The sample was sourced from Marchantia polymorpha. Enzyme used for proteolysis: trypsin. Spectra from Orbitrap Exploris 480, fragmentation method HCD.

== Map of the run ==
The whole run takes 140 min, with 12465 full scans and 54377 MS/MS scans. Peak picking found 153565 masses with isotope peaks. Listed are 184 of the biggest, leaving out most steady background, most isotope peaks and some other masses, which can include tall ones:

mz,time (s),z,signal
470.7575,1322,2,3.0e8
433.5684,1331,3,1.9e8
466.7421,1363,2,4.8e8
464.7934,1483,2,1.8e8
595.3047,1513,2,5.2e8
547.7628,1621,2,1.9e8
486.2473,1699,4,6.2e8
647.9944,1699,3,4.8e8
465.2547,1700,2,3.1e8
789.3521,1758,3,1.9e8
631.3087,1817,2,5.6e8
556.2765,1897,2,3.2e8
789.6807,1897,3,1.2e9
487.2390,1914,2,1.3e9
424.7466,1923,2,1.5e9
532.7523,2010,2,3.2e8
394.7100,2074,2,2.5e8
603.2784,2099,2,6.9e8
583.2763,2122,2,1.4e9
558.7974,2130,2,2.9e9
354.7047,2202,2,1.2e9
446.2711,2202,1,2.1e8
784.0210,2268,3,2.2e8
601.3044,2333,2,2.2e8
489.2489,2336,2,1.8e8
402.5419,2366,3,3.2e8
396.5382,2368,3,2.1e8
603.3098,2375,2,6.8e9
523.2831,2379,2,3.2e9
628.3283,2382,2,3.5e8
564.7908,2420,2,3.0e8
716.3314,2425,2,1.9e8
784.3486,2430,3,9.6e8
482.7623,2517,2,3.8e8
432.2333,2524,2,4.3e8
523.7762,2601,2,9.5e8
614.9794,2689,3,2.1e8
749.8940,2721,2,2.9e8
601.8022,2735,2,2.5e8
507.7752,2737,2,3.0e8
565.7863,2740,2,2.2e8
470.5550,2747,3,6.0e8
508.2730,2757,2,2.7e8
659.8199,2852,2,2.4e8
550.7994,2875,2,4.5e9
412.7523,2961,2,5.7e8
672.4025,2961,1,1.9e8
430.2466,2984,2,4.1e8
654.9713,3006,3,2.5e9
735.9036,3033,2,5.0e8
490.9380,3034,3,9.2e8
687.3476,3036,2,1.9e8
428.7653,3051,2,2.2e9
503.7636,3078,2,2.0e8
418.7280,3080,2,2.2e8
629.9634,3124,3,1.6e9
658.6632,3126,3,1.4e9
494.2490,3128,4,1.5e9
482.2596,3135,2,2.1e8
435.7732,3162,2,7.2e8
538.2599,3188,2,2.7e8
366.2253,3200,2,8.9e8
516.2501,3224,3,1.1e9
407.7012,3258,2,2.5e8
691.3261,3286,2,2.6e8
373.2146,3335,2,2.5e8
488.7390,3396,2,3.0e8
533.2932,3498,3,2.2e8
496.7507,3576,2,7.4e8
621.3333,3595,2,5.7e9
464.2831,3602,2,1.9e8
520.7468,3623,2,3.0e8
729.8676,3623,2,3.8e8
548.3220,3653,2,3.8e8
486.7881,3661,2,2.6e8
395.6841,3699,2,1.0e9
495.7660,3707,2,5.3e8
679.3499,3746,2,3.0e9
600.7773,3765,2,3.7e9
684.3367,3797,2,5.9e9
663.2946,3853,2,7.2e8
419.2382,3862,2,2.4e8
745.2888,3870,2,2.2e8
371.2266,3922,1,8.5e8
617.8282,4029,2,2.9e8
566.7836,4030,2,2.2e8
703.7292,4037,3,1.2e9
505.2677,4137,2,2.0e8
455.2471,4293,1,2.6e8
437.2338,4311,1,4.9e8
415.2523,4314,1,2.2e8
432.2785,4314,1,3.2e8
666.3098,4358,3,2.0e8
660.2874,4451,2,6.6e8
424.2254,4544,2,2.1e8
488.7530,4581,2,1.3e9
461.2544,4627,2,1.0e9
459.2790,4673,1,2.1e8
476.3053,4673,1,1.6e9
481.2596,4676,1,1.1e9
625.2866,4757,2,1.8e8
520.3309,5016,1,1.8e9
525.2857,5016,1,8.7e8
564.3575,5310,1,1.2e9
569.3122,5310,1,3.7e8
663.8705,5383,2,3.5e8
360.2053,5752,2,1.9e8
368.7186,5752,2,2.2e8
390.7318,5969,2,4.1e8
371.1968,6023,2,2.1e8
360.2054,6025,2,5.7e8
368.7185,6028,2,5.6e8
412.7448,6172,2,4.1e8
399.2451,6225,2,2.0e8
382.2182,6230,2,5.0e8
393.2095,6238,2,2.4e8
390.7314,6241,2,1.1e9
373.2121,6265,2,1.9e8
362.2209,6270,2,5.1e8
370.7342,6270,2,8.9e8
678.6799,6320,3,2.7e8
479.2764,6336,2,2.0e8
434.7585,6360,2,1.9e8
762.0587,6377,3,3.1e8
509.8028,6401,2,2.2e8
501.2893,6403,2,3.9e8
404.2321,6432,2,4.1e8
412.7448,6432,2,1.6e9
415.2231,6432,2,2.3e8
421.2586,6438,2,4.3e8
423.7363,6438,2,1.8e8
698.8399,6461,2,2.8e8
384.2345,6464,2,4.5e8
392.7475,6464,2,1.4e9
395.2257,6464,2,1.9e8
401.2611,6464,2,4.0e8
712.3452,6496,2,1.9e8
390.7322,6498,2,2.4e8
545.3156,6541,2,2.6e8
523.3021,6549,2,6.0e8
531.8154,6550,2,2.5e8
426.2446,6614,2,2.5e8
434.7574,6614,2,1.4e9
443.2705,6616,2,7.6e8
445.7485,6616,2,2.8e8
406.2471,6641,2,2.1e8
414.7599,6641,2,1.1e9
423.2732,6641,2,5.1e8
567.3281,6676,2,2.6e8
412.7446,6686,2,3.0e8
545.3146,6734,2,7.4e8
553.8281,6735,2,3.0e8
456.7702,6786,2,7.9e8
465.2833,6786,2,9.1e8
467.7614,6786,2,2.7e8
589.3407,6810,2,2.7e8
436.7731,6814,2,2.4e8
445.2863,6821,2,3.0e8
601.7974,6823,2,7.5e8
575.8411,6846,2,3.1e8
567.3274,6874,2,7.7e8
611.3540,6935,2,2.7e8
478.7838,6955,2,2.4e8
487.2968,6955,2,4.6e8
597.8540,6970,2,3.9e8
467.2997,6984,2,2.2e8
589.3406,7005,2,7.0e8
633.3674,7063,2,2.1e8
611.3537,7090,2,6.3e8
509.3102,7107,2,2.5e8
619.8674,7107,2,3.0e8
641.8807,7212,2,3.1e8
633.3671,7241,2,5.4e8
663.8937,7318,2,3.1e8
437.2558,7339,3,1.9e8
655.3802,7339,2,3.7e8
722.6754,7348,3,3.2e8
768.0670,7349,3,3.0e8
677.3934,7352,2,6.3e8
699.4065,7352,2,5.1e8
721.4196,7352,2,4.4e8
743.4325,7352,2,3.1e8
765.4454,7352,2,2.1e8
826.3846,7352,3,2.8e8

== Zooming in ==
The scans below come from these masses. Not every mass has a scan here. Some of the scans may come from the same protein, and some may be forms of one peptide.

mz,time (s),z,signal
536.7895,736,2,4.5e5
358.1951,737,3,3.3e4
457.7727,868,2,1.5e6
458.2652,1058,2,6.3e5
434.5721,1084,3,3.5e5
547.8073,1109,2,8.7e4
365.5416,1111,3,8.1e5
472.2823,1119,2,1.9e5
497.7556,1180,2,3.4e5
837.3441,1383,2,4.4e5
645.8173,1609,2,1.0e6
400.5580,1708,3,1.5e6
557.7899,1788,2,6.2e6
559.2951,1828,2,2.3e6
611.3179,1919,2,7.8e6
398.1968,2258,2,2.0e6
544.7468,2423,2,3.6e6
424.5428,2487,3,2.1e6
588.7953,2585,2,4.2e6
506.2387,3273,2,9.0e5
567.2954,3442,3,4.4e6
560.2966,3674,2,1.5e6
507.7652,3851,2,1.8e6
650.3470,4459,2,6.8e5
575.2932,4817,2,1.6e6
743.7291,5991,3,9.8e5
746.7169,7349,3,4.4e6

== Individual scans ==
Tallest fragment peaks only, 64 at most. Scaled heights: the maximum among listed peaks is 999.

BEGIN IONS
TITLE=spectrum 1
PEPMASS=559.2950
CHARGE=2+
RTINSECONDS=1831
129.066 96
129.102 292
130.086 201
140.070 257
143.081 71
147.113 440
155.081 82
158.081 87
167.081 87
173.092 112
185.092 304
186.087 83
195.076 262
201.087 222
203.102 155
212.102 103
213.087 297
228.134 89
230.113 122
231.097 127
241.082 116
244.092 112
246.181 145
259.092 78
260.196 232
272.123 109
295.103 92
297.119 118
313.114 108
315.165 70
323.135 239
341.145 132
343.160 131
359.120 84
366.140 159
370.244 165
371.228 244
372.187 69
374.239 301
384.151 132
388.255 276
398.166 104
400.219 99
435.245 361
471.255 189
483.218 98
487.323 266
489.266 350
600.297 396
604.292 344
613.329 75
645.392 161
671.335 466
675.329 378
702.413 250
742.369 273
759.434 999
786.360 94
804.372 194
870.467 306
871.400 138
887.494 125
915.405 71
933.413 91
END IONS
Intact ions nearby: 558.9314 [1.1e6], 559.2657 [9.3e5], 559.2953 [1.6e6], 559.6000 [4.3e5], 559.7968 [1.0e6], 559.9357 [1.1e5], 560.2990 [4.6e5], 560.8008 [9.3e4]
Potential peptides:
  ETQGGSAVQLK, confident, 99%
Source protein: C2H2-type domain-containing protein (AXG93_2294s1380, A0A176WEI8)
Peak annotations: y1-H2O 129.102; y1-NH3 130.086; y1 147.113; a2 203.102; b2-H2O 213.087; b2 231.097; y2 260.196; int. GSAV 315.165; b3-H2O 341.145; y3-H2O 370.244; y3-NH3 371.228; y3 388.255; b4-H2O 398.166; y9-H2O²⁺ 435.245; y4 487.323; y6 645.392; y7 702.413; y8 759.434; y9-NH3 870.467; y9 887.494

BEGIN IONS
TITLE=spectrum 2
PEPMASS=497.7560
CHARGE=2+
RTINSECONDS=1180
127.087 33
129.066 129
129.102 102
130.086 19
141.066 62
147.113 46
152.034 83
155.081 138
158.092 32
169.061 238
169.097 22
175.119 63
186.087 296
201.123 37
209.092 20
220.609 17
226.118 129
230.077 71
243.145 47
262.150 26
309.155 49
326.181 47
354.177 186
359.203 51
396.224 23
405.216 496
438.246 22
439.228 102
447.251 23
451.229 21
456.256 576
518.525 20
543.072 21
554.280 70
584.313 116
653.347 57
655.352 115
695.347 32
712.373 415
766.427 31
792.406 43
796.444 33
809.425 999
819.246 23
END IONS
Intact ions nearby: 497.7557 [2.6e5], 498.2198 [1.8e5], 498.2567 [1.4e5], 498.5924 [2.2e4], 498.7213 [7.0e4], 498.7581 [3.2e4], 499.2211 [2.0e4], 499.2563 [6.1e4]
Potential peptides:
  GQPGAQPPSR, confident, 99%
Source protein: C2H2-type domain-containing protein (AXG93_2294s1380, A0A176WEI8)
Peak annotations: int. PG-CO 127.087; int. GA 129.066; int. PG 155.081; a2 158.092; b2-NH3 169.061; y1 175.119; b2 186.087; int. QP 226.118; y2 262.150; int. QPGA 354.177; y3 359.203; y8²⁺ 405.216; y4-H2O 438.246; y4-NH3 439.228; int. PGAQP 451.229; y4 456.256; y5 584.313; y6 655.352; y7-NH3 695.347; y7 712.373; y8-NH3 792.406; y8 809.425

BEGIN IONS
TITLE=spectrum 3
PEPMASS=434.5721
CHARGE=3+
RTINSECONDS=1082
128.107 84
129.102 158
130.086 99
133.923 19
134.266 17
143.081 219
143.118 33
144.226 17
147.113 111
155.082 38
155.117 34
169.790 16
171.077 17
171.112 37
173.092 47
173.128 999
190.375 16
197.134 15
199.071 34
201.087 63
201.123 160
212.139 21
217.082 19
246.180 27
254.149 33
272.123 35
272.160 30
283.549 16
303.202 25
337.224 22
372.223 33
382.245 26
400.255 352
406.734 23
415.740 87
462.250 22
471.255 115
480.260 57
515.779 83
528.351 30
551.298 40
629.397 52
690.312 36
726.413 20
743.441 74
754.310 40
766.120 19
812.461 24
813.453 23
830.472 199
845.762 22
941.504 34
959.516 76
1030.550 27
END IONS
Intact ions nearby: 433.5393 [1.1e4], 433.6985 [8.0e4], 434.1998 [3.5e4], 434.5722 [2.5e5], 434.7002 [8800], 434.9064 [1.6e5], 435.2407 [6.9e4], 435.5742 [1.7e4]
Potential peptides:
  TVAAESNTKPGVK, confident, 99%
Source protein: BSD domain-containing protein (AXG93_473s1240, A0A176W3N6)
Peak annotations: y1-H2O 129.102; y1-NH3 130.086; int. AA 143.081; int. VA-CO 143.118; y1 147.113; int. PG 155.082; int. VA 171.112; int. AE-CO 173.092; a2 173.128; int. ES-H2O 199.071; int. AE 201.087; b2 201.123; int. ES 217.082; y2 246.180; b3-H2O 254.149; int. AAE 272.123; b3 272.160; y3 303.202; y7²⁺ 372.223; y4-H2O 382.245; y4 400.255; y8-H2O²⁺ 406.734; y8²⁺ 415.740; y9-H2O²⁺ 471.255; y9²⁺ 480.260; y10²⁺ 515.779; y5 528.351; y11²⁺ 551.298; y6 629.397; y7-NH3 726.413; y7 743.441; y8-H2O 812.461; y8 830.472; y9-H2O 941.504; y9 959.516; y10 1030.550

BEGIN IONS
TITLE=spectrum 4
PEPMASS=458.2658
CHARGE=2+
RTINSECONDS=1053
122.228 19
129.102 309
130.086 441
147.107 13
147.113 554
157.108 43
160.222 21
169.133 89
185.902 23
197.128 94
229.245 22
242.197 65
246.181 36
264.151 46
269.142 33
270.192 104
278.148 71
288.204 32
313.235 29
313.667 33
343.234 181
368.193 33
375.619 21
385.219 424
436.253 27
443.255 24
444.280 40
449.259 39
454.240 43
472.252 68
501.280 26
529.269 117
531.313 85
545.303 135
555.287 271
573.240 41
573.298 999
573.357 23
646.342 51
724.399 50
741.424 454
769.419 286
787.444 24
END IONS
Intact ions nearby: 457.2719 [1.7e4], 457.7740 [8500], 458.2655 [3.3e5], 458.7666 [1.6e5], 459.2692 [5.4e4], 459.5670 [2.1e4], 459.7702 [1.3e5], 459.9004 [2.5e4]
Potential peptides:
  RIN(+0.98)STPVK, confident, 99%
Source protein: C2H2-type domain-containing protein (AXG93_2294s1380, A0A176WEI8)
Peak annotations: y1-H2O 129.102; y1-NH3 130.086; y1 147.113; int. PV-CO 169.133; int. PV 197.128; a2 242.197; y2 246.181; b2 270.192; b5-H2O²⁺ 278.148; y3 343.234; b3-NH3 368.193; b3 385.219; y4 444.280; parent-H2O²⁺ 449.259; b4-H2O 454.240; b4 472.252; y5 531.313; a5 545.303; b5-H2O 555.287; b5 573.298; y6 646.342; a7 741.424; b7 769.419

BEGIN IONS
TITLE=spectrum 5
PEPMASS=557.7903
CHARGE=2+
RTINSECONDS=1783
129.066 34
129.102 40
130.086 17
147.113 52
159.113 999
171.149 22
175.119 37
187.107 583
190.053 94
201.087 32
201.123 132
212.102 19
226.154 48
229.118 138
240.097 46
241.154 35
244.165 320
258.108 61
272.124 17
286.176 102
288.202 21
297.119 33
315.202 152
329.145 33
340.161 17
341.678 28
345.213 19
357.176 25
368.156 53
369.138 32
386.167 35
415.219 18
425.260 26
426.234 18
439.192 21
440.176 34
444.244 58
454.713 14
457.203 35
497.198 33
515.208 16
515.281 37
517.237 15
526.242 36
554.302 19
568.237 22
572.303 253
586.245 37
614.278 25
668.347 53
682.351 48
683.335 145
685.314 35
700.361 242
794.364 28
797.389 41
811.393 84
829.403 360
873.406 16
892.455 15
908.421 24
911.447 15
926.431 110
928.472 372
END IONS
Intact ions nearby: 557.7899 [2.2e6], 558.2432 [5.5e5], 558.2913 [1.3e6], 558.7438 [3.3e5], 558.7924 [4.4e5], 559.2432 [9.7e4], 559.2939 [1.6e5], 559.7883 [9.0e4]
Potential peptides:
  SVVEQGAEAPK, confident, 99%
Source protein: C2H2-type domain-containing protein (AXG93_2294s1380, A0A176WEI8)
Peak annotations: int. GA 129.066; y1-H2O 129.102; y1-NH3 130.086; y1 147.113; a2 159.113; b2 187.107; int. AE 201.087; int. VE-CO 201.123; y2-H2O 226.154; int. VE 229.118; int. EQ-H2O 240.097; y2 244.165; int. EQ 258.108; int. AEA 272.124; b3 286.176; y3 315.202; int. GAEA 329.145; y7-H2O²⁺ 341.678; int. VEQ 357.176; int. EQGA 386.167; b4 415.219; y4-H2O 426.234; y4 444.244; y5 515.281; y6 572.303; y7-H2O 682.351; y7-NH3 683.335; y7 700.361; y8-H2O 811.393; y8 829.403; y9-NH3 911.447; y9 928.472

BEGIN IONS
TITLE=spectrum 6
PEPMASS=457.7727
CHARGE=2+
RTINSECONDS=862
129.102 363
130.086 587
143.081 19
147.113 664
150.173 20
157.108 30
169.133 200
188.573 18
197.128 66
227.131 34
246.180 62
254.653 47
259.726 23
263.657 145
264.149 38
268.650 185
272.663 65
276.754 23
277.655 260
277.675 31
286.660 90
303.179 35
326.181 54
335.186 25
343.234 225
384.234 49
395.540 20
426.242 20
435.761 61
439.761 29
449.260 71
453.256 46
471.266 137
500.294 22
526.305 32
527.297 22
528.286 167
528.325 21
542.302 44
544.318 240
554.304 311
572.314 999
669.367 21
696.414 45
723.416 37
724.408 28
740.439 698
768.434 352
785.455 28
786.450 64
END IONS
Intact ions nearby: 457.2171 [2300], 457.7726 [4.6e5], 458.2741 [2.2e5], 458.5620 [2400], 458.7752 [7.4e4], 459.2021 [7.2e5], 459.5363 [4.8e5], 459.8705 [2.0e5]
Compared with scan 4, the neutral mass is about 0.99 Da lighter. Shared peaks include scan 4's y1, y2 and y3. Moved by the same mass: scan 4's b3 to 384.234, b4 to 471.266, b5 to 572.314, b7 to 768.434.
Potential peptides:
  RINSTPVK, confident, 98%
Source protein: C2H2-type domain-containing protein (AXG93_2294s1380, A0A176WEI8)
Peak annotations: y1-H2O 129.102; y1-NH3 130.086; y1 147.113; int. PV-CO 169.133; int. PV 197.128; b4-H2O²⁺ 227.131; y2 246.180; b5-H2O²⁺ 277.655; b5²⁺ 286.660; b6-H2O²⁺ 326.181; b6²⁺ 335.186; y3 343.234; b3 384.234; parent-NH3²⁺ 449.260; b4-H2O 453.256; b4 471.266; a5 544.318; b5-H2O 554.304; b5 572.314; b6 669.367; a7 740.439; b7 768.434

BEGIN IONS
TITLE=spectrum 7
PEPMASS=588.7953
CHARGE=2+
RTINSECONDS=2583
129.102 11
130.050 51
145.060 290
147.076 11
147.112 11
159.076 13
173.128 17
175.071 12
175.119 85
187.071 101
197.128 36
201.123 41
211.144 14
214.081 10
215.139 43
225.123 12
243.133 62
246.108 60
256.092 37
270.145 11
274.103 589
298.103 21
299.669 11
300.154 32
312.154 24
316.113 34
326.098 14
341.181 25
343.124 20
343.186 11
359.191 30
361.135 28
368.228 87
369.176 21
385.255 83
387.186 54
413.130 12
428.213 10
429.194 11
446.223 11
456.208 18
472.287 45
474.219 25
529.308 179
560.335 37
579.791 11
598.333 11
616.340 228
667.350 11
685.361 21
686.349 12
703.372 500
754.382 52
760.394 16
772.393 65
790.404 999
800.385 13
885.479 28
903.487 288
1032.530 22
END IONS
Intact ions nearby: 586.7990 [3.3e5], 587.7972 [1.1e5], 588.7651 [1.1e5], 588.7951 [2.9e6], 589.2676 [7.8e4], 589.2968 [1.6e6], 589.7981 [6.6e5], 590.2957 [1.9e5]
Potential peptides:
  SGELSSSGSPLR, confident, 99%
Source protein: C2H2-type domain-containing protein (AXG93_2294s1380, A0A176WEI8)
Peak annotations: b2 145.060; int. SS-CO 147.076; int. GE-CO 159.076; int. LS-CO 173.128; int. SS 175.071; y1 175.119; int. GE 187.071; int. LS 201.123; int. PL 211.144; int. EL-CO 215.139; int. EL-H2O 225.123; int. EL 243.133; a3 246.108; b3-H2O 256.092; b3 274.103; y6-H2O²⁺ 299.669; int. GEL 300.154; y7-H2O²⁺ 343.186; a4 359.191; y3-NH3 368.228; b4-H2O 369.176; y3 385.255; b4 387.186; a5 446.223; b5-H2O 456.208; y4 472.287; b5 474.219; y5 529.308; parent-H2O²⁺ 579.791; y6-H2O 598.333; y6 616.340; y7-H2O 685.361; y7-NH3 686.349; y7 703.372; y8-H2O 772.393; y8 790.404; y9-H2O 885.479; y9 903.487; y10 1032.530

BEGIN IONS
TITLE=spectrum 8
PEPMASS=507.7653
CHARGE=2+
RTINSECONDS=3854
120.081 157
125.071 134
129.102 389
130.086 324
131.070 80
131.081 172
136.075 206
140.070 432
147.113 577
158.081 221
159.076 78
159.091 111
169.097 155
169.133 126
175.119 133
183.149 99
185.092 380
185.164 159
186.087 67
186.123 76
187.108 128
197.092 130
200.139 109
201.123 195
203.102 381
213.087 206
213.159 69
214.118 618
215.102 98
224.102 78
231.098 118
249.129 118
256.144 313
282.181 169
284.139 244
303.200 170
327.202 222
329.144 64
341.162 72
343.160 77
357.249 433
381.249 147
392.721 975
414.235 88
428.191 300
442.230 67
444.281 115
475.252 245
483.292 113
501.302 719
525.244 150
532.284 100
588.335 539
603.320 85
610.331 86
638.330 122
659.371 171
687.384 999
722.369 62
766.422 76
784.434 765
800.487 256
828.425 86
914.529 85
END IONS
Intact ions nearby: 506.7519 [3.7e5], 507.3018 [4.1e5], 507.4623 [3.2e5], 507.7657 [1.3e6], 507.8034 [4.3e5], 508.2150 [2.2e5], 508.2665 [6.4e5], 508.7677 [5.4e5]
Potential peptides:
  ETPWGSPIK, confident, 99%
Source protein: C2H2-type domain-containing protein (AXG93_2294s1380, A0A176WEI8)
Peak annotations: y1-H2O 129.102; y1-NH3 130.086; y1 147.113; immonium W 159.091; int. SP 185.092; a2 203.102; b2-H2O 213.087; b2 231.098; int. PW-CO 256.144; int. PW 284.139; int. PWG 341.162; y3 357.249; y7²⁺ 392.721; int. PWGS 428.191; y4 444.281; y5-H2O 483.292; y5 501.302; int. PWGSP 525.244; int. PWGSPI 638.330; y6 687.384; y7-H2O 766.422; y7 784.434

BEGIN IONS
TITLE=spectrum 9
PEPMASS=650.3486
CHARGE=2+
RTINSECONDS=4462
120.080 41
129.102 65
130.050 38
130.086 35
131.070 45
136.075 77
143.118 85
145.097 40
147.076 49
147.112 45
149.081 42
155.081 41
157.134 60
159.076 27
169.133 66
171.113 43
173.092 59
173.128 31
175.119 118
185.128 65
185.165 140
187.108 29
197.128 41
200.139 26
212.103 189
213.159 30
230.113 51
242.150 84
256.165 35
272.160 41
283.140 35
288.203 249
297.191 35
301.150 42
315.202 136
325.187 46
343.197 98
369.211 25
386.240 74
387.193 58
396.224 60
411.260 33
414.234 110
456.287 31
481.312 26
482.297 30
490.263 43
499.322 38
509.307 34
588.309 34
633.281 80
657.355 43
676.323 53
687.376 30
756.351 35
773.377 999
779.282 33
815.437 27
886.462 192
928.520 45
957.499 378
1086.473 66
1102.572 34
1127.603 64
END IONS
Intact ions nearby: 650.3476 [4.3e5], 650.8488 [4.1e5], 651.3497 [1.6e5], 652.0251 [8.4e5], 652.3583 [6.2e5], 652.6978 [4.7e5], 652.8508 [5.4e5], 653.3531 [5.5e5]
Potential peptides:
  ATGIALPGESDLR, confident, 99%
Source protein: BSD domain-containing protein (AXG93_473s1240, A0A176W3N6)
Peak annotations: int. GI-CO 143.118; a2 145.097; b2-H2O 155.081; int. IA-CO 157.134; int. TG 159.076; int. GI 171.113; b2 173.092; y1 175.119; int. IA 185.128; b3-H2O 212.103; b3 230.113; int. GIA 242.150; int. TGI 272.160; y2 288.203; a4 315.202; b4-H2O 325.187; b4 343.197; a5 386.240; y7²⁺ 387.193; b5-H2O 396.224; b5 414.234; y4 490.263; b6-H2O 509.307; y6 676.323; y7-NH3 756.351; y7 773.377; y8 886.462; y9 957.499; y11 1127.603

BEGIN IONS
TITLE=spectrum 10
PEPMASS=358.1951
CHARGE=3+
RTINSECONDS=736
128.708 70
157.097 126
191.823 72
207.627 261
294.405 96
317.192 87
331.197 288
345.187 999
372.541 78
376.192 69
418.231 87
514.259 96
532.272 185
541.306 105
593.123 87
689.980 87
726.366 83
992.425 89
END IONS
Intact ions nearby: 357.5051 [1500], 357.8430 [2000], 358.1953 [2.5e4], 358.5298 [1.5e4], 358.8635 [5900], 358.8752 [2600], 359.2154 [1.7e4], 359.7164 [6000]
Potential peptides:
  RSTPVNSPSK, fairly confident, 90%
Source protein: C2H2-type domain-containing protein (AXG93_2294s1380, A0A176WEI8)
Peak annotations: y3-H2O²⁺ 157.097; a3 317.192; y3 331.197; b3 345.187; y4 418.231; y5-H2O 514.259; y5 532.272; b5 541.306

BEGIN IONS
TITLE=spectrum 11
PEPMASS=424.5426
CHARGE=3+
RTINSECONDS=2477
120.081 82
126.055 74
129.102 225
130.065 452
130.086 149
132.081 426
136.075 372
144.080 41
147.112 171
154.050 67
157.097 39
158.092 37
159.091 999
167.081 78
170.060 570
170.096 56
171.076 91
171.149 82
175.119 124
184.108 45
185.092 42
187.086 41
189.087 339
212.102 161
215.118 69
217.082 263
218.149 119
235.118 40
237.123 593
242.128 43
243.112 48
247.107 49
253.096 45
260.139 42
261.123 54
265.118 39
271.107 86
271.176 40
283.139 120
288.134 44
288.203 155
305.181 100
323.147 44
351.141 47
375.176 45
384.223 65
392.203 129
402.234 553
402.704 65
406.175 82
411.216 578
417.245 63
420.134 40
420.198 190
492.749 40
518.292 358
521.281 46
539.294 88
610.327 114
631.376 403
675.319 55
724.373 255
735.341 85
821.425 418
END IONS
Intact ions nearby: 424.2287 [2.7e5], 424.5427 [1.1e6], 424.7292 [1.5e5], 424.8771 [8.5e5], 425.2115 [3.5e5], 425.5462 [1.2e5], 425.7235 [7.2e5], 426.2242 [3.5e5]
Potential peptides:
  WTYPNAHPSAK, confident, 99%
Source protein: C2H2-type domain-containing protein (AXG93_2294s1380, A0A176WEI8)
Peak annotations: y1-H2O 129.102; y1-NH3 130.086; immonium Y 136.075; y1 147.112; int. PS-CO 157.097; immonium W 159.091; int. PS-H2O 167.081; int. PN-CO 184.108; int. PS 185.092; int. PN 212.102; y2 218.149; int. HP 235.118; int. TY-CO 237.123; int. TY-H2O 247.107; a2 260.139; int. YP 261.123; int. TY 265.118; int. PNA 283.139; b2 288.134; y3 305.181; int. NAH 323.147; y4-H2O 384.223; y4 402.234; y8-NH3²⁺ 402.704; y8²⁺ 411.216; int. PNAH 420.198; y9²⁺ 492.749; y5-H2O 521.281; y5 539.294; y6 610.327; y7 724.373; y8 821.425

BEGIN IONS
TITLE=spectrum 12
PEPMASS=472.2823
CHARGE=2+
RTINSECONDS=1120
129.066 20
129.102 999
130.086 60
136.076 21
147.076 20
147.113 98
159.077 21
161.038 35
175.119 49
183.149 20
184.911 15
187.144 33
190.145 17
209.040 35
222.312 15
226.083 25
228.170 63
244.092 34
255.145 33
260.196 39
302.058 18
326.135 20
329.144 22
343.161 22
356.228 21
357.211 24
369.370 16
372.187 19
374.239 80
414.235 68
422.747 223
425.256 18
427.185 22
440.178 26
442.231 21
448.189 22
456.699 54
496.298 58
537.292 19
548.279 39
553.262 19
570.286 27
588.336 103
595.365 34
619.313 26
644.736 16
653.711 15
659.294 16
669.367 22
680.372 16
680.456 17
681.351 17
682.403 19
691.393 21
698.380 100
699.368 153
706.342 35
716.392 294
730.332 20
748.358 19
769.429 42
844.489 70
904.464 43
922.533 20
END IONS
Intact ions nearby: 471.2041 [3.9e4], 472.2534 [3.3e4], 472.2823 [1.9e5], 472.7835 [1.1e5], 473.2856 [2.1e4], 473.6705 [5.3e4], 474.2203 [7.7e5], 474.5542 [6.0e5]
Potential peptides:
  VKQDVNLK, fairly confident, 95%
Source protein: BSD domain-containing protein (AXG93_473s1240, A0A176W3N6)
Peak annotations: y1-H2O 129.102; y1-NH3 130.086; y1 147.113; b2 228.170; y2 260.196; int. DVN 329.144; int. QDV 343.161; b3 356.228; y3-NH3 357.211; int. KQD 372.187; y3 374.239; y7-NH3²⁺ 414.235; y7²⁺ 422.747; int. DVNL 442.231; y5 588.336; y6-H2O 698.380; y6-NH3 699.368; y6 716.392; y7 844.489

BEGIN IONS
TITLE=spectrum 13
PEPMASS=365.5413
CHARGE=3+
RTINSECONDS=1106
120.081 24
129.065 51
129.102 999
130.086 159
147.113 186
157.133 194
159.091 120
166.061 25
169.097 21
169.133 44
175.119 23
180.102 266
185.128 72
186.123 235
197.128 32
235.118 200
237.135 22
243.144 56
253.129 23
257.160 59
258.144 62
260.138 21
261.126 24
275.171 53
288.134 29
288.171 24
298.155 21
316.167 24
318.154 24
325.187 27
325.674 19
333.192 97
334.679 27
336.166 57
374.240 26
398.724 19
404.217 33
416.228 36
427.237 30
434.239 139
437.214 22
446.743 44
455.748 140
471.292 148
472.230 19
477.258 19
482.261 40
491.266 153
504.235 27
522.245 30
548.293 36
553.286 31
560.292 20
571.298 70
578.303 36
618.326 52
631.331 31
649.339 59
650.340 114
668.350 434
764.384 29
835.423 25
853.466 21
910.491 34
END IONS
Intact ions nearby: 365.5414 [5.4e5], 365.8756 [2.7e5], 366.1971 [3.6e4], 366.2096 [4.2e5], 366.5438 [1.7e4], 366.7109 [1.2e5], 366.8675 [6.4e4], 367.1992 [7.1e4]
Potential peptides:
  IAGGKPHTWK, confident, 99%
Source protein: C2H2-type domain-containing protein (AXG93_2294s1380, A0A176WEI8)
Peak annotations: int. AG 129.065; y1-H2O 129.102; y1-NH3 130.086; y1 147.113; a2 157.133; immonium W 159.091; b2 185.128; int. GK 186.123; int. PH 235.118; int. GGK 243.144; int. TW-CO 260.138; int. TW 288.134; y2-NH3 316.167; int. PHT-H2O 318.154; y5-H2O²⁺ 325.674; y2 333.192; y5²⁺ 334.679; int. PHT 336.166; y6²⁺ 398.724; y3-H2O 416.228; y7²⁺ 427.237; y3 434.239; y8-H2O²⁺ 446.743; y8²⁺ 455.748; y9-H2O²⁺ 482.261; y9²⁺ 491.266; int. PHTW 522.245; y4-H2O 553.286; y4 571.298; y5-H2O 650.340; y5 668.350; y7 853.466; y8 910.491

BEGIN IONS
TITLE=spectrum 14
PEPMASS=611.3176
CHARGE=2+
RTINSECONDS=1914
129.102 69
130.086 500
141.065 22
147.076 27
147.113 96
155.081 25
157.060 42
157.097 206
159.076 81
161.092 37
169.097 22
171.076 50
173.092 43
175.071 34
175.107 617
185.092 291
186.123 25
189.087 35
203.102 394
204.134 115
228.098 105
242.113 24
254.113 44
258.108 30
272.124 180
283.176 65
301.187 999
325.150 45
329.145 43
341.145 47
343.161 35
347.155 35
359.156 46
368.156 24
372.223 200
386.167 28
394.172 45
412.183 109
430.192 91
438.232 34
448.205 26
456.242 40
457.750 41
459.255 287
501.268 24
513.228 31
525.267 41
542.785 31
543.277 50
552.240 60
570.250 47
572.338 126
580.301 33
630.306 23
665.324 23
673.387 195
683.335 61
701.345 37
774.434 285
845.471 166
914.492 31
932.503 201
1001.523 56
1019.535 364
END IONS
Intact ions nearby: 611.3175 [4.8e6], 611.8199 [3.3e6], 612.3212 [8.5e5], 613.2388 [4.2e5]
Potential peptides:
  TTSSATTISAPGK, confident, 99%
Source protein: C2H2-type domain-containing protein (AXG93_2294s1380, A0A176WEI8)
Peak annotations: y1-H2O 129.102; y1-NH3 130.086; int. SA-H2O 141.065; int. SS-CO 147.076; y1 147.113; int. PG 155.081; int. SS-H2O 157.060; int. SA 159.076; int. TS-CO 161.092; int. AP 169.097; int. TS-H2O 171.076; int. AT 173.092; int. SS 175.071; a2 175.107; b2-H2O 185.092; y2-H2O 186.123; int. TS 189.087; b2 203.102; y2 204.134; b3-H2O 272.124; y3-H2O 283.176; y3 301.187; int. TSSA 347.155; b4-H2O 359.156; y4 372.223; b5-H2O 430.192; b5 448.205; y10-H2O²⁺ 457.750; y5 459.255; y11-H2O²⁺ 501.268; y6 572.338; y7 673.387; y8 774.434; y9 845.471; y10-H2O 914.492; y10 932.503; y11-H2O 1001.523; y11 1019.535

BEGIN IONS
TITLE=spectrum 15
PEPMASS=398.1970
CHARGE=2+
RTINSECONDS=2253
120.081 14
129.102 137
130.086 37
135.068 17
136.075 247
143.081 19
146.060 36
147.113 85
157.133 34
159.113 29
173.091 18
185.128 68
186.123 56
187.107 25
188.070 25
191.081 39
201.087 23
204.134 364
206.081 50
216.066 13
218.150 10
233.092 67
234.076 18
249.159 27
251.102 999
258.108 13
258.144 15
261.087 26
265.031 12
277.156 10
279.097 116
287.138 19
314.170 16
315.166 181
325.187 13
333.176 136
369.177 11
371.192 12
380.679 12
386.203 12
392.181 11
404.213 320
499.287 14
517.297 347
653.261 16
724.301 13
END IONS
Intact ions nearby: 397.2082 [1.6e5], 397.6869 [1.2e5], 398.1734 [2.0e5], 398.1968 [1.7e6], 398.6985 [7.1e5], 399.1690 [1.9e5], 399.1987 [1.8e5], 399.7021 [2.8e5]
Potential peptides:
  DYLAEGK, confident, 99%
Source protein: C2H2-type domain-containing protein (AXG93_2294s1380, A0A176WEI8)
Peak annotations: y1-H2O 129.102; y1-NH3 130.086; immonium Y 136.075; y1 147.113; int. LA-CO 157.133; int. AE-CO 173.091; int. LA 185.128; y2-H2O 186.123; y2-NH3 187.107; int. AE 201.087; y2 204.134; int. YL-CO 249.159; a2 251.102; int. AEG 258.108; b2-H2O 261.087; int. YL 277.156; b2 279.097; int. LAE 314.170; y3-H2O 315.166; y3 333.176; int. LAEG 371.192; y4-H2O 386.203; b3 392.181; y4 404.213; y5-H2O 499.287; y5 517.297

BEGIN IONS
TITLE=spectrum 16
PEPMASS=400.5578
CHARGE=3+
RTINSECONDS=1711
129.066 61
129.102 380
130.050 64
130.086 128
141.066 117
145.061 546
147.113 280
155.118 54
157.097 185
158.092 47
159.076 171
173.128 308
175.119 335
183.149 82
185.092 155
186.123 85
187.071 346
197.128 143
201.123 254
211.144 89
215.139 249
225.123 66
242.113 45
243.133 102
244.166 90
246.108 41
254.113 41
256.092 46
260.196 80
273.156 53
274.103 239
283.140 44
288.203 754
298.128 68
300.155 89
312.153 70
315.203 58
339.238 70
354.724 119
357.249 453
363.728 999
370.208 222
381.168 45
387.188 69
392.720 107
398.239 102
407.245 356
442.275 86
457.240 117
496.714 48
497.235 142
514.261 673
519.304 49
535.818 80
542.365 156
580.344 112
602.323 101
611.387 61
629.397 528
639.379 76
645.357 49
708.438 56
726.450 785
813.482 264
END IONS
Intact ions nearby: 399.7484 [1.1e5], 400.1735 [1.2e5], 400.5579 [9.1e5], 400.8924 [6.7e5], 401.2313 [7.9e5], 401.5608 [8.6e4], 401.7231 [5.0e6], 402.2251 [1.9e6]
Potential peptides:
  SGELSPSGKPLK, confident, 99%
Source protein: C2H2-type domain-containing protein (AXG93_2294s1380, A0A176WEI8)
Peak annotations: y1-H2O 129.102; y1-NH3 130.086; b2 145.061; y1 147.113; int. SP-CO 157.097; int. GE-CO 159.076; int. LS-CO 173.128; int. PL-CO 183.149; int. SP 185.092; int. GK 186.123; int. GE 187.071; int. LS 201.123; int. PL 211.144; int. EL-CO 215.139; int. EL-H2O 225.123; int. PSG 242.113; int. EL 243.133; a3 246.108; b3-H2O 256.092; y2 260.196; int. SGK 273.156; b3 274.103; int. GEL 300.155; y6²⁺ 315.203; y3-H2O 339.238; y7-H2O²⁺ 354.724; y3 357.249; y7²⁺ 363.728; int. PSGK 370.208; b4 387.188; y8-H2O²⁺ 398.239; y8²⁺ 407.245; y10-H2O²⁺ 519.304; y5 542.365; int. PSGKPL 580.344; y6-H2O 611.387; y6 629.397; y7-H2O 708.438; y7 726.450; y8 813.482

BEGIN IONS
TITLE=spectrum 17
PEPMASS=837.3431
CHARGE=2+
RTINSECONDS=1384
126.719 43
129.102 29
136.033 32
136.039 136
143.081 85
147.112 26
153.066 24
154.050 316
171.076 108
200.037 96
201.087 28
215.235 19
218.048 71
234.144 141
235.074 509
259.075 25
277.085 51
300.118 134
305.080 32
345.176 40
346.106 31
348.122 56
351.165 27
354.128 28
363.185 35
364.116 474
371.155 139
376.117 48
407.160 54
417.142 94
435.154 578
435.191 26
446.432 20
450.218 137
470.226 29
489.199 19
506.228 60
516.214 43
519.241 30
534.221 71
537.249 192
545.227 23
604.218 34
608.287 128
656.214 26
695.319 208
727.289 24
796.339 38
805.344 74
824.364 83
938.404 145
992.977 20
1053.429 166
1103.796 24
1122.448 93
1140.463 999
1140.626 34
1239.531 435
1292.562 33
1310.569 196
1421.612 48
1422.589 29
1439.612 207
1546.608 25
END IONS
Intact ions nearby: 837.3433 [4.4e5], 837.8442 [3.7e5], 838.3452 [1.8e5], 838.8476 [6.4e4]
Potential peptides:
  SM(+15.99)EAVSDNESASSESK, confident, 99%
Source protein: C2H2-type domain-containing protein (AXG93_2294s1380, A0A176WEI8)
Peak annotations: y1-H2O 129.102; y1 147.112; b2-CH4SO 171.076; int. EA 201.087; y2 234.144; b2 235.074; int. M(+15.99)E-H2O 259.075; int. M(+15.99)E 277.085; b3-CH4SO 300.118; y3-H2O 345.176; b3-H2O 346.106; int. M(+15.99)EA 348.122; y3 363.185; b3 364.116; b4-CH4SO 371.155; a4 407.160; b4-H2O 417.142; b4 435.154; y4 450.218; b5-CH4SO 470.226; a5 506.228; b5-H2O 516.214; y5-H2O 519.241; b5 534.221; y5 537.249; y6 608.287; y7 695.319; parent-CH4SO²⁺ 805.344; y8 824.364; y9 938.404; y10 1053.429; y11-H2O 1122.448; y11 1140.463; y12 1239.531; y13-H2O 1292.562; y13 1310.569; y14-H2O 1421.612; y14-NH3 1422.589; y14 1439.612

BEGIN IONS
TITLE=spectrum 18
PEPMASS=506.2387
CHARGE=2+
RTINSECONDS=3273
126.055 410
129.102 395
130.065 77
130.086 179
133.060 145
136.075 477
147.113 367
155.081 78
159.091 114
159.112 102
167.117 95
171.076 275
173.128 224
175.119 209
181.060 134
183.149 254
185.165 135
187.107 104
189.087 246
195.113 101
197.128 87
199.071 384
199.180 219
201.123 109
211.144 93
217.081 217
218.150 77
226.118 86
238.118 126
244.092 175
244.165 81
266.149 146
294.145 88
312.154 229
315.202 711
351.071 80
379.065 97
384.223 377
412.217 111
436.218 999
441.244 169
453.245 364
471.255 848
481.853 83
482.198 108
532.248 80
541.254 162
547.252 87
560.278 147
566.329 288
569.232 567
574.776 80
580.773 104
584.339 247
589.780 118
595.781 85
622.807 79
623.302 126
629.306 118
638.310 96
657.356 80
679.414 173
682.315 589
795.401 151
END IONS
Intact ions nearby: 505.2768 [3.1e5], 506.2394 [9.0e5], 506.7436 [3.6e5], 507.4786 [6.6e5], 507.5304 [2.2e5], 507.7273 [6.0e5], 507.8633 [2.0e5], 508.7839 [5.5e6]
Potential peptides:
  ESLLSS(+79.97)PAK, confident, 98%
Source protein: C2H2-type domain-containing protein (AXG93_2294s1380, A0A176WEI8)
Peak annotations: y1-H2O 129.102; y1-NH3 130.086; y1 147.113; a2 189.087; b2-H2O 199.071; y2-NH3 201.123; b2 217.081; y2 218.150; b3-H2O 312.154; y3 315.202; y4-H3PO4 384.223; y5-H3PO4 471.255; y4 482.198; y5 569.232; y6-H3PO4 584.339; y6 682.315; y7 795.401

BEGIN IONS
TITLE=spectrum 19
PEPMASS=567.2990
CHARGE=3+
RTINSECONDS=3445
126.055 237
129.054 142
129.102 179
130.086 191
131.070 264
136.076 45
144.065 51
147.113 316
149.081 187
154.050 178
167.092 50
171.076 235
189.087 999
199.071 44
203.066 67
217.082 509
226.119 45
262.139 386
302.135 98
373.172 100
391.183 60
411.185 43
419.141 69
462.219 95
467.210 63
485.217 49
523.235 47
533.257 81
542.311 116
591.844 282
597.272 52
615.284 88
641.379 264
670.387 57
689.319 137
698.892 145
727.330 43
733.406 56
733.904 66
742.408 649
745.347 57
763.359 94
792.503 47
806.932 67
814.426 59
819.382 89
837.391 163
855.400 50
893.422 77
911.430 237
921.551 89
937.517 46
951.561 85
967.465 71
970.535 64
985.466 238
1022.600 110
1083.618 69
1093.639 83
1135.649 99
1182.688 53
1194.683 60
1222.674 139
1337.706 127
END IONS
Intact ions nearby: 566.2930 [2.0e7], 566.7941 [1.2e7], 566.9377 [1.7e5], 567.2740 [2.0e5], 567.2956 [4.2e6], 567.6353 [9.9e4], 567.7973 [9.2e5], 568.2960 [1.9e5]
Potential peptides:
  SESDVVIRPAIAAEDK, confident, 99%
Source protein: BSD domain-containing protein (AXG93_473s1240, A0A176W3N6)
Peak annotations: y1-H2O 129.102; y1-NH3 130.086; y1 147.113; a2 189.087; b2-H2O 199.071; int. SD 203.066; b2 217.082; y2 262.139; int. SDV 302.135; y3-H2O 373.172; y3 391.183; b4 419.141; y4 462.219; y5 533.257; y10²⁺ 542.311; y11²⁺ 591.844; y12²⁺ 641.379; y13²⁺ 698.892; y14-H2O²⁺ 733.406; y14-H2O²⁺+i 733.904; y14²⁺ 742.408; y15²⁺ 806.932; y8 814.426; y9 970.535; y10 1083.618; y11 1182.688

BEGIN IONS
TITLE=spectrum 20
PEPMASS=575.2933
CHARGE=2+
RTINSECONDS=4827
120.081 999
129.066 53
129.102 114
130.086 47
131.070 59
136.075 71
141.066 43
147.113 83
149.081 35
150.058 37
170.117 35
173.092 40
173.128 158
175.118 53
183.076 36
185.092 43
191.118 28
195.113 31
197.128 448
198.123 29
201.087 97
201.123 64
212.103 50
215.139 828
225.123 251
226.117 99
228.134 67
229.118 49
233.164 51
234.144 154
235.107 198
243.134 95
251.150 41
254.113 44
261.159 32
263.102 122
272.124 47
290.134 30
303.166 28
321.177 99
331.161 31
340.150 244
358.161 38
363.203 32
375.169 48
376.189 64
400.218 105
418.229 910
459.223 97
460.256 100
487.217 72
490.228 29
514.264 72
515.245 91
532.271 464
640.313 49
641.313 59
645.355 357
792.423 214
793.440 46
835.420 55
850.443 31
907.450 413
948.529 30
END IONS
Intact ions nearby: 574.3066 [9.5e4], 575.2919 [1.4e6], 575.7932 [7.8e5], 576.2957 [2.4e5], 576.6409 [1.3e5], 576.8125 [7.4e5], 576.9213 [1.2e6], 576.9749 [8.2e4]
Potential peptides:
  ELDFLNPSSK, confident, 99%
Source protein: C2H2-type domain-containing protein (AXG93_2294s1380, A0A176WEI8)
Peak annotations: immonium F 120.081; y1-H2O 129.102; y1-NH3 130.086; y1 147.113; int. PS 185.092; int. LD-CO 201.123; int. NP 212.103; a2 215.139; b2-H2O 225.123; int. LN 228.134; int. LD 229.118; int. FL-CO 233.164; y2 234.144; int. DF-CO 235.107; b2 243.134; int. PSS-H2O 254.113; int. FL 261.159; int. DF 263.102; int. PSS 272.124; y3-H2O 303.166; y3 321.177; b3-H2O 340.150; b3 358.161; int. LDF 376.189; y4-H2O 400.218; y4 418.229; b4-H2O 487.217; int. DFLN 490.228; y5-H2O 514.264; y5-NH3 515.245; y5 532.271; y6 645.355; y7 792.423; y8 907.450

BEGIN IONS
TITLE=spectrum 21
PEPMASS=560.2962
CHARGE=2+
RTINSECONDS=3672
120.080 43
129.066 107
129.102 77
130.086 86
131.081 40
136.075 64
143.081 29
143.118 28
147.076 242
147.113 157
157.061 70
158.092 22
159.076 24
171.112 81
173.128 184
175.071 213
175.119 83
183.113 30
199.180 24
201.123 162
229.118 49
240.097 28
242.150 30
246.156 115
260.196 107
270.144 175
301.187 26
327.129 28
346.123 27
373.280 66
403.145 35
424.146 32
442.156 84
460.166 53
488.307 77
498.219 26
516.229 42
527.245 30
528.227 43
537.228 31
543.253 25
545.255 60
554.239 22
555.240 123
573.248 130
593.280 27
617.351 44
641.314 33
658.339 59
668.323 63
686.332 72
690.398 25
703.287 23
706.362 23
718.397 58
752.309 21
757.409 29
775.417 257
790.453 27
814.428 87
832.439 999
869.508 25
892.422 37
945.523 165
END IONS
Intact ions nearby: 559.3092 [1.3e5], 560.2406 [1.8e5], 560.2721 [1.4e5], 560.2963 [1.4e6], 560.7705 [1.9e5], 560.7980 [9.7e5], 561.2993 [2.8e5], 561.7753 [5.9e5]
Potential peptides:
  SSLGGTEDLIK, confident, 99%
Source protein: C2H2-type domain-containing protein (AXG93_2294s1380, A0A176WEI8)
Peak annotations: y1-H2O 129.102; y1-NH3 130.086; int. GT-CO 131.081; int. LG-CO 143.118; a2 147.076; y1 147.113; b2-H2O 157.061; int. GT 159.076; int. LG 171.112; int. SL-CO 173.128; b2 175.071; int. SL-H2O 183.113; int. SL 201.123; int. DL 229.118; y2 260.196; b3-H2O 270.144; int. TED 346.123; y3 373.280; int. GTED 403.145; y4 488.307; y5 617.351; y6 718.397; y7-H2O 757.409; y7 775.417; y8-H2O 814.428; y8 832.439; y9 945.523

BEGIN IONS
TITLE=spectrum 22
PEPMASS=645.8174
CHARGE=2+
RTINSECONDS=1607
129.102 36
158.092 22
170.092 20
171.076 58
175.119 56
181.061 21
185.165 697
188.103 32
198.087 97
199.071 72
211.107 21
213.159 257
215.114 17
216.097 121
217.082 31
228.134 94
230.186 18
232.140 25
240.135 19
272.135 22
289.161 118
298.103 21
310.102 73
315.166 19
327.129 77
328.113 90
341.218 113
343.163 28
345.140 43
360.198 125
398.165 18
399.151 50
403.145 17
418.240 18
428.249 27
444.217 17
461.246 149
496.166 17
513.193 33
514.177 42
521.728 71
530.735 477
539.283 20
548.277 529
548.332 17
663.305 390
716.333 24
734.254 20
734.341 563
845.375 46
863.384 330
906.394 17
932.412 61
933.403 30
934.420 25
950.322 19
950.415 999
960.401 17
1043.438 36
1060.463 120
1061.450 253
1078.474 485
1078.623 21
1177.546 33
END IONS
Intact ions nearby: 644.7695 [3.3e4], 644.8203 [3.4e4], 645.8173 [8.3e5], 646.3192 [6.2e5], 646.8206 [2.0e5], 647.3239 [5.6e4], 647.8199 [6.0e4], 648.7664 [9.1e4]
Potential peptides:
  LVQSEADSTAGGR, confident, 99%
Source protein: BSD domain-containing protein (AXG93_473s1240, A0A176W3N6)
Peak annotations: y1-NH3 158.092; y1 175.119; a2 185.165; int. QS-CO 188.103; int. QS-H2O 198.087; int. SE-H2O 199.071; b2 213.159; y2-NH3 215.114; int. QS 216.097; int. SE 217.082; int. VQ 228.134; y2 232.140; y3-NH3 272.135; y3 289.161; int. VQS 315.166; int. QSE-H2O 327.129; b3 341.218; int. QSE 345.140; y4 360.198; int. SEAD 403.145; b4 428.249; y5-NH3 444.217; y5 461.246; y11-H2O²⁺ 530.735; b5-H2O 539.283; y6 548.277; y7 663.305; y8-H2O 716.333; y8 734.341; y9-H2O 845.375; y9 863.384; y10-H2O 932.412; y10 950.415; y11-H2O 1060.463; y11-NH3 1061.450; y11 1078.474; y12 1177.546

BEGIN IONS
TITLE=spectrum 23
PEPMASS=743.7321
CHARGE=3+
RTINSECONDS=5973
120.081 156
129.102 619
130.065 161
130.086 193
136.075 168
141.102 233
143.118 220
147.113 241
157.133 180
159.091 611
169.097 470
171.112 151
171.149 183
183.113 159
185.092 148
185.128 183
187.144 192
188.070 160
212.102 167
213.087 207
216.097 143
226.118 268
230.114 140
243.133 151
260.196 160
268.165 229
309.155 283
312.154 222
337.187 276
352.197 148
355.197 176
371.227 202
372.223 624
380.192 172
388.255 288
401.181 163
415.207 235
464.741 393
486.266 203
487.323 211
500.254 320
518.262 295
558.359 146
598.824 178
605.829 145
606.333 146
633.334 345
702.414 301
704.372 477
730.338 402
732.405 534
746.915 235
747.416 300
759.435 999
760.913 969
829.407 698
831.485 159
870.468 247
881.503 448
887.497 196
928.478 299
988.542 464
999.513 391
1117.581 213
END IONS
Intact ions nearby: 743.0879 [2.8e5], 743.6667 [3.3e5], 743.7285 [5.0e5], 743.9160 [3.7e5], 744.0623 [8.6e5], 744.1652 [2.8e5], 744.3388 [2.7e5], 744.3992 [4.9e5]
Compared with scan 1, the neutral mass is about 1111.60 Da heavier. The peaks in common include scan 1's y1, y2, y3, y4, y7, y8 and y9.
Potential peptides:
  PAVSYPDVVALETQGGSAVQLK, confident, 99%
Source protein: C2H2-type domain-containing protein (AXG93_2294s1380, A0A176WEI8)
Peak annotations: y1-H2O 129.102; y1-NH3 130.086; immonium Y 136.075; a2 141.102; int. AV-CO 143.118; y1 147.113; int. AL-CO 157.133; b2 169.097; int. AV 171.112; int. PD-CO 185.092; int. AL 185.128; int. TQ-H2O 212.102; int. PD 213.087; int. GSA 216.097; int. TQ 230.114; int. LE 243.133; y2 260.196; b3 268.165; int. PDV 312.154; b4-H2O 337.187; b4 355.197; y3-NH3 371.227; y3 388.255; y4 487.323; b5-H2O 500.254; b5 518.262; y5 558.359; y7 702.414; b7 730.338; y8 759.435; b8 829.407; y9-NH3 870.468; y9 887.497; b9 928.478; y10 988.542; b10 999.513; y11 1117.581

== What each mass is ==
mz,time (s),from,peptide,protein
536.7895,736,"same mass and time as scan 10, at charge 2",RSTPVNSPSK,C2H2-type domain-containing protein (A0A176WEI8)
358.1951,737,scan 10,RSTPVNSPSK,C2H2-type domain-containing protein (A0A176WEI8)
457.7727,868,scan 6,RINSTPVK,C2H2-type domain-containing protein (A0A176WEI8)
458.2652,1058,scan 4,RIN(+0.98)STPVK,C2H2-type domain-containing protein (A0A176WEI8)
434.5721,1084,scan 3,TVAAESNTKPGVK,BSD domain-containing protein (A0A176W3N6)
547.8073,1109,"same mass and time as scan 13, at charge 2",IAGGKPHTWK,C2H2-type domain-containing protein (A0A176WEI8)
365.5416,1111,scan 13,IAGGKPHTWK,C2H2-type domain-containing protein (A0A176WEI8)
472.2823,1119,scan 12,VKQDVNLK,BSD domain-containing protein (A0A176W3N6)
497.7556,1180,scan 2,GQPGAQPPSR,C2H2-type domain-containing protein (A0A176WEI8)
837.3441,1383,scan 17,SM(+15.99)EAVSDNESASSESK,C2H2-type domain-containing protein (A0A176WEI8)
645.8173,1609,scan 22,LVQSEADSTAGGR,BSD domain-containing protein (A0A176W3N6)
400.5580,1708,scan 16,SGELSPSGKPLK,C2H2-type domain-containing protein (A0A176WEI8)
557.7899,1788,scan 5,SVVEQGAEAPK,C2H2-type domain-containing protein (A0A176WEI8)
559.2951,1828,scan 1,ETQGGSAVQLK,C2H2-type domain-containing protein (A0A176WEI8)
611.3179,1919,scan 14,TTSSATTISAPGK,C2H2-type domain-containing protein (A0A176WEI8)
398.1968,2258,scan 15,DYLAEGK,C2H2-type domain-containing protein (A0A176WEI8)
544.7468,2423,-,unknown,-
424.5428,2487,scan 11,WTYPNAHPSAK,C2H2-type domain-containing protein (A0A176WEI8)
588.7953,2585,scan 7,SGELSSSGSPLR,C2H2-type domain-containing protein (A0A176WEI8)
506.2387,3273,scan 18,ESLLSS(+79.97)PAK,C2H2-type domain-containing protein (A0A176WEI8)
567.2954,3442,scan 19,SESDVVIRPAIAAEDK,BSD domain-containing protein (A0A176W3N6)
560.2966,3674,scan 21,SSLGGTEDLIK,C2H2-type domain-containing protein (A0A176WEI8)
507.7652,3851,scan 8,ETPWGSPIK,C2H2-type domain-containing protein (A0A176WEI8)
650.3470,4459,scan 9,ATGIALPGESDLR,BSD domain-containing protein (A0A176W3N6)
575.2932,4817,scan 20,ELDFLNPSSK,C2H2-type domain-containing protein (A0A176WEI8)
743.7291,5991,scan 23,PAVSYPDVVALETQGGSAVQLK,C2H2-type domain-containing protein (A0A176WEI8)
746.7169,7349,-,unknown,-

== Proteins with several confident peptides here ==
- Scans 1, 2, 4, 5, 6, 7, 8, 10, 11, 13, 14, 15, 16, 17, 18, 20, 21 and 23: 17 peptides of C2H2-type domain-containing protein (AXG93_2294s1380, A0A176WEI8). These scans cover residues 3-12, 72-92, 142-157, 182-203, 223-233, 266-289, 342-350, 352-370, 382-389, 431-447, 449-460 and 469-480 of its 1153 residues.
- Scans 3, 9, 12, 19 and 22: 5 peptides of BSD domain-containing protein (AXG93_473s1240, A0A176W3N6). These scans cover residues 132-157, 292-299 and 535-563 of its 689 residues.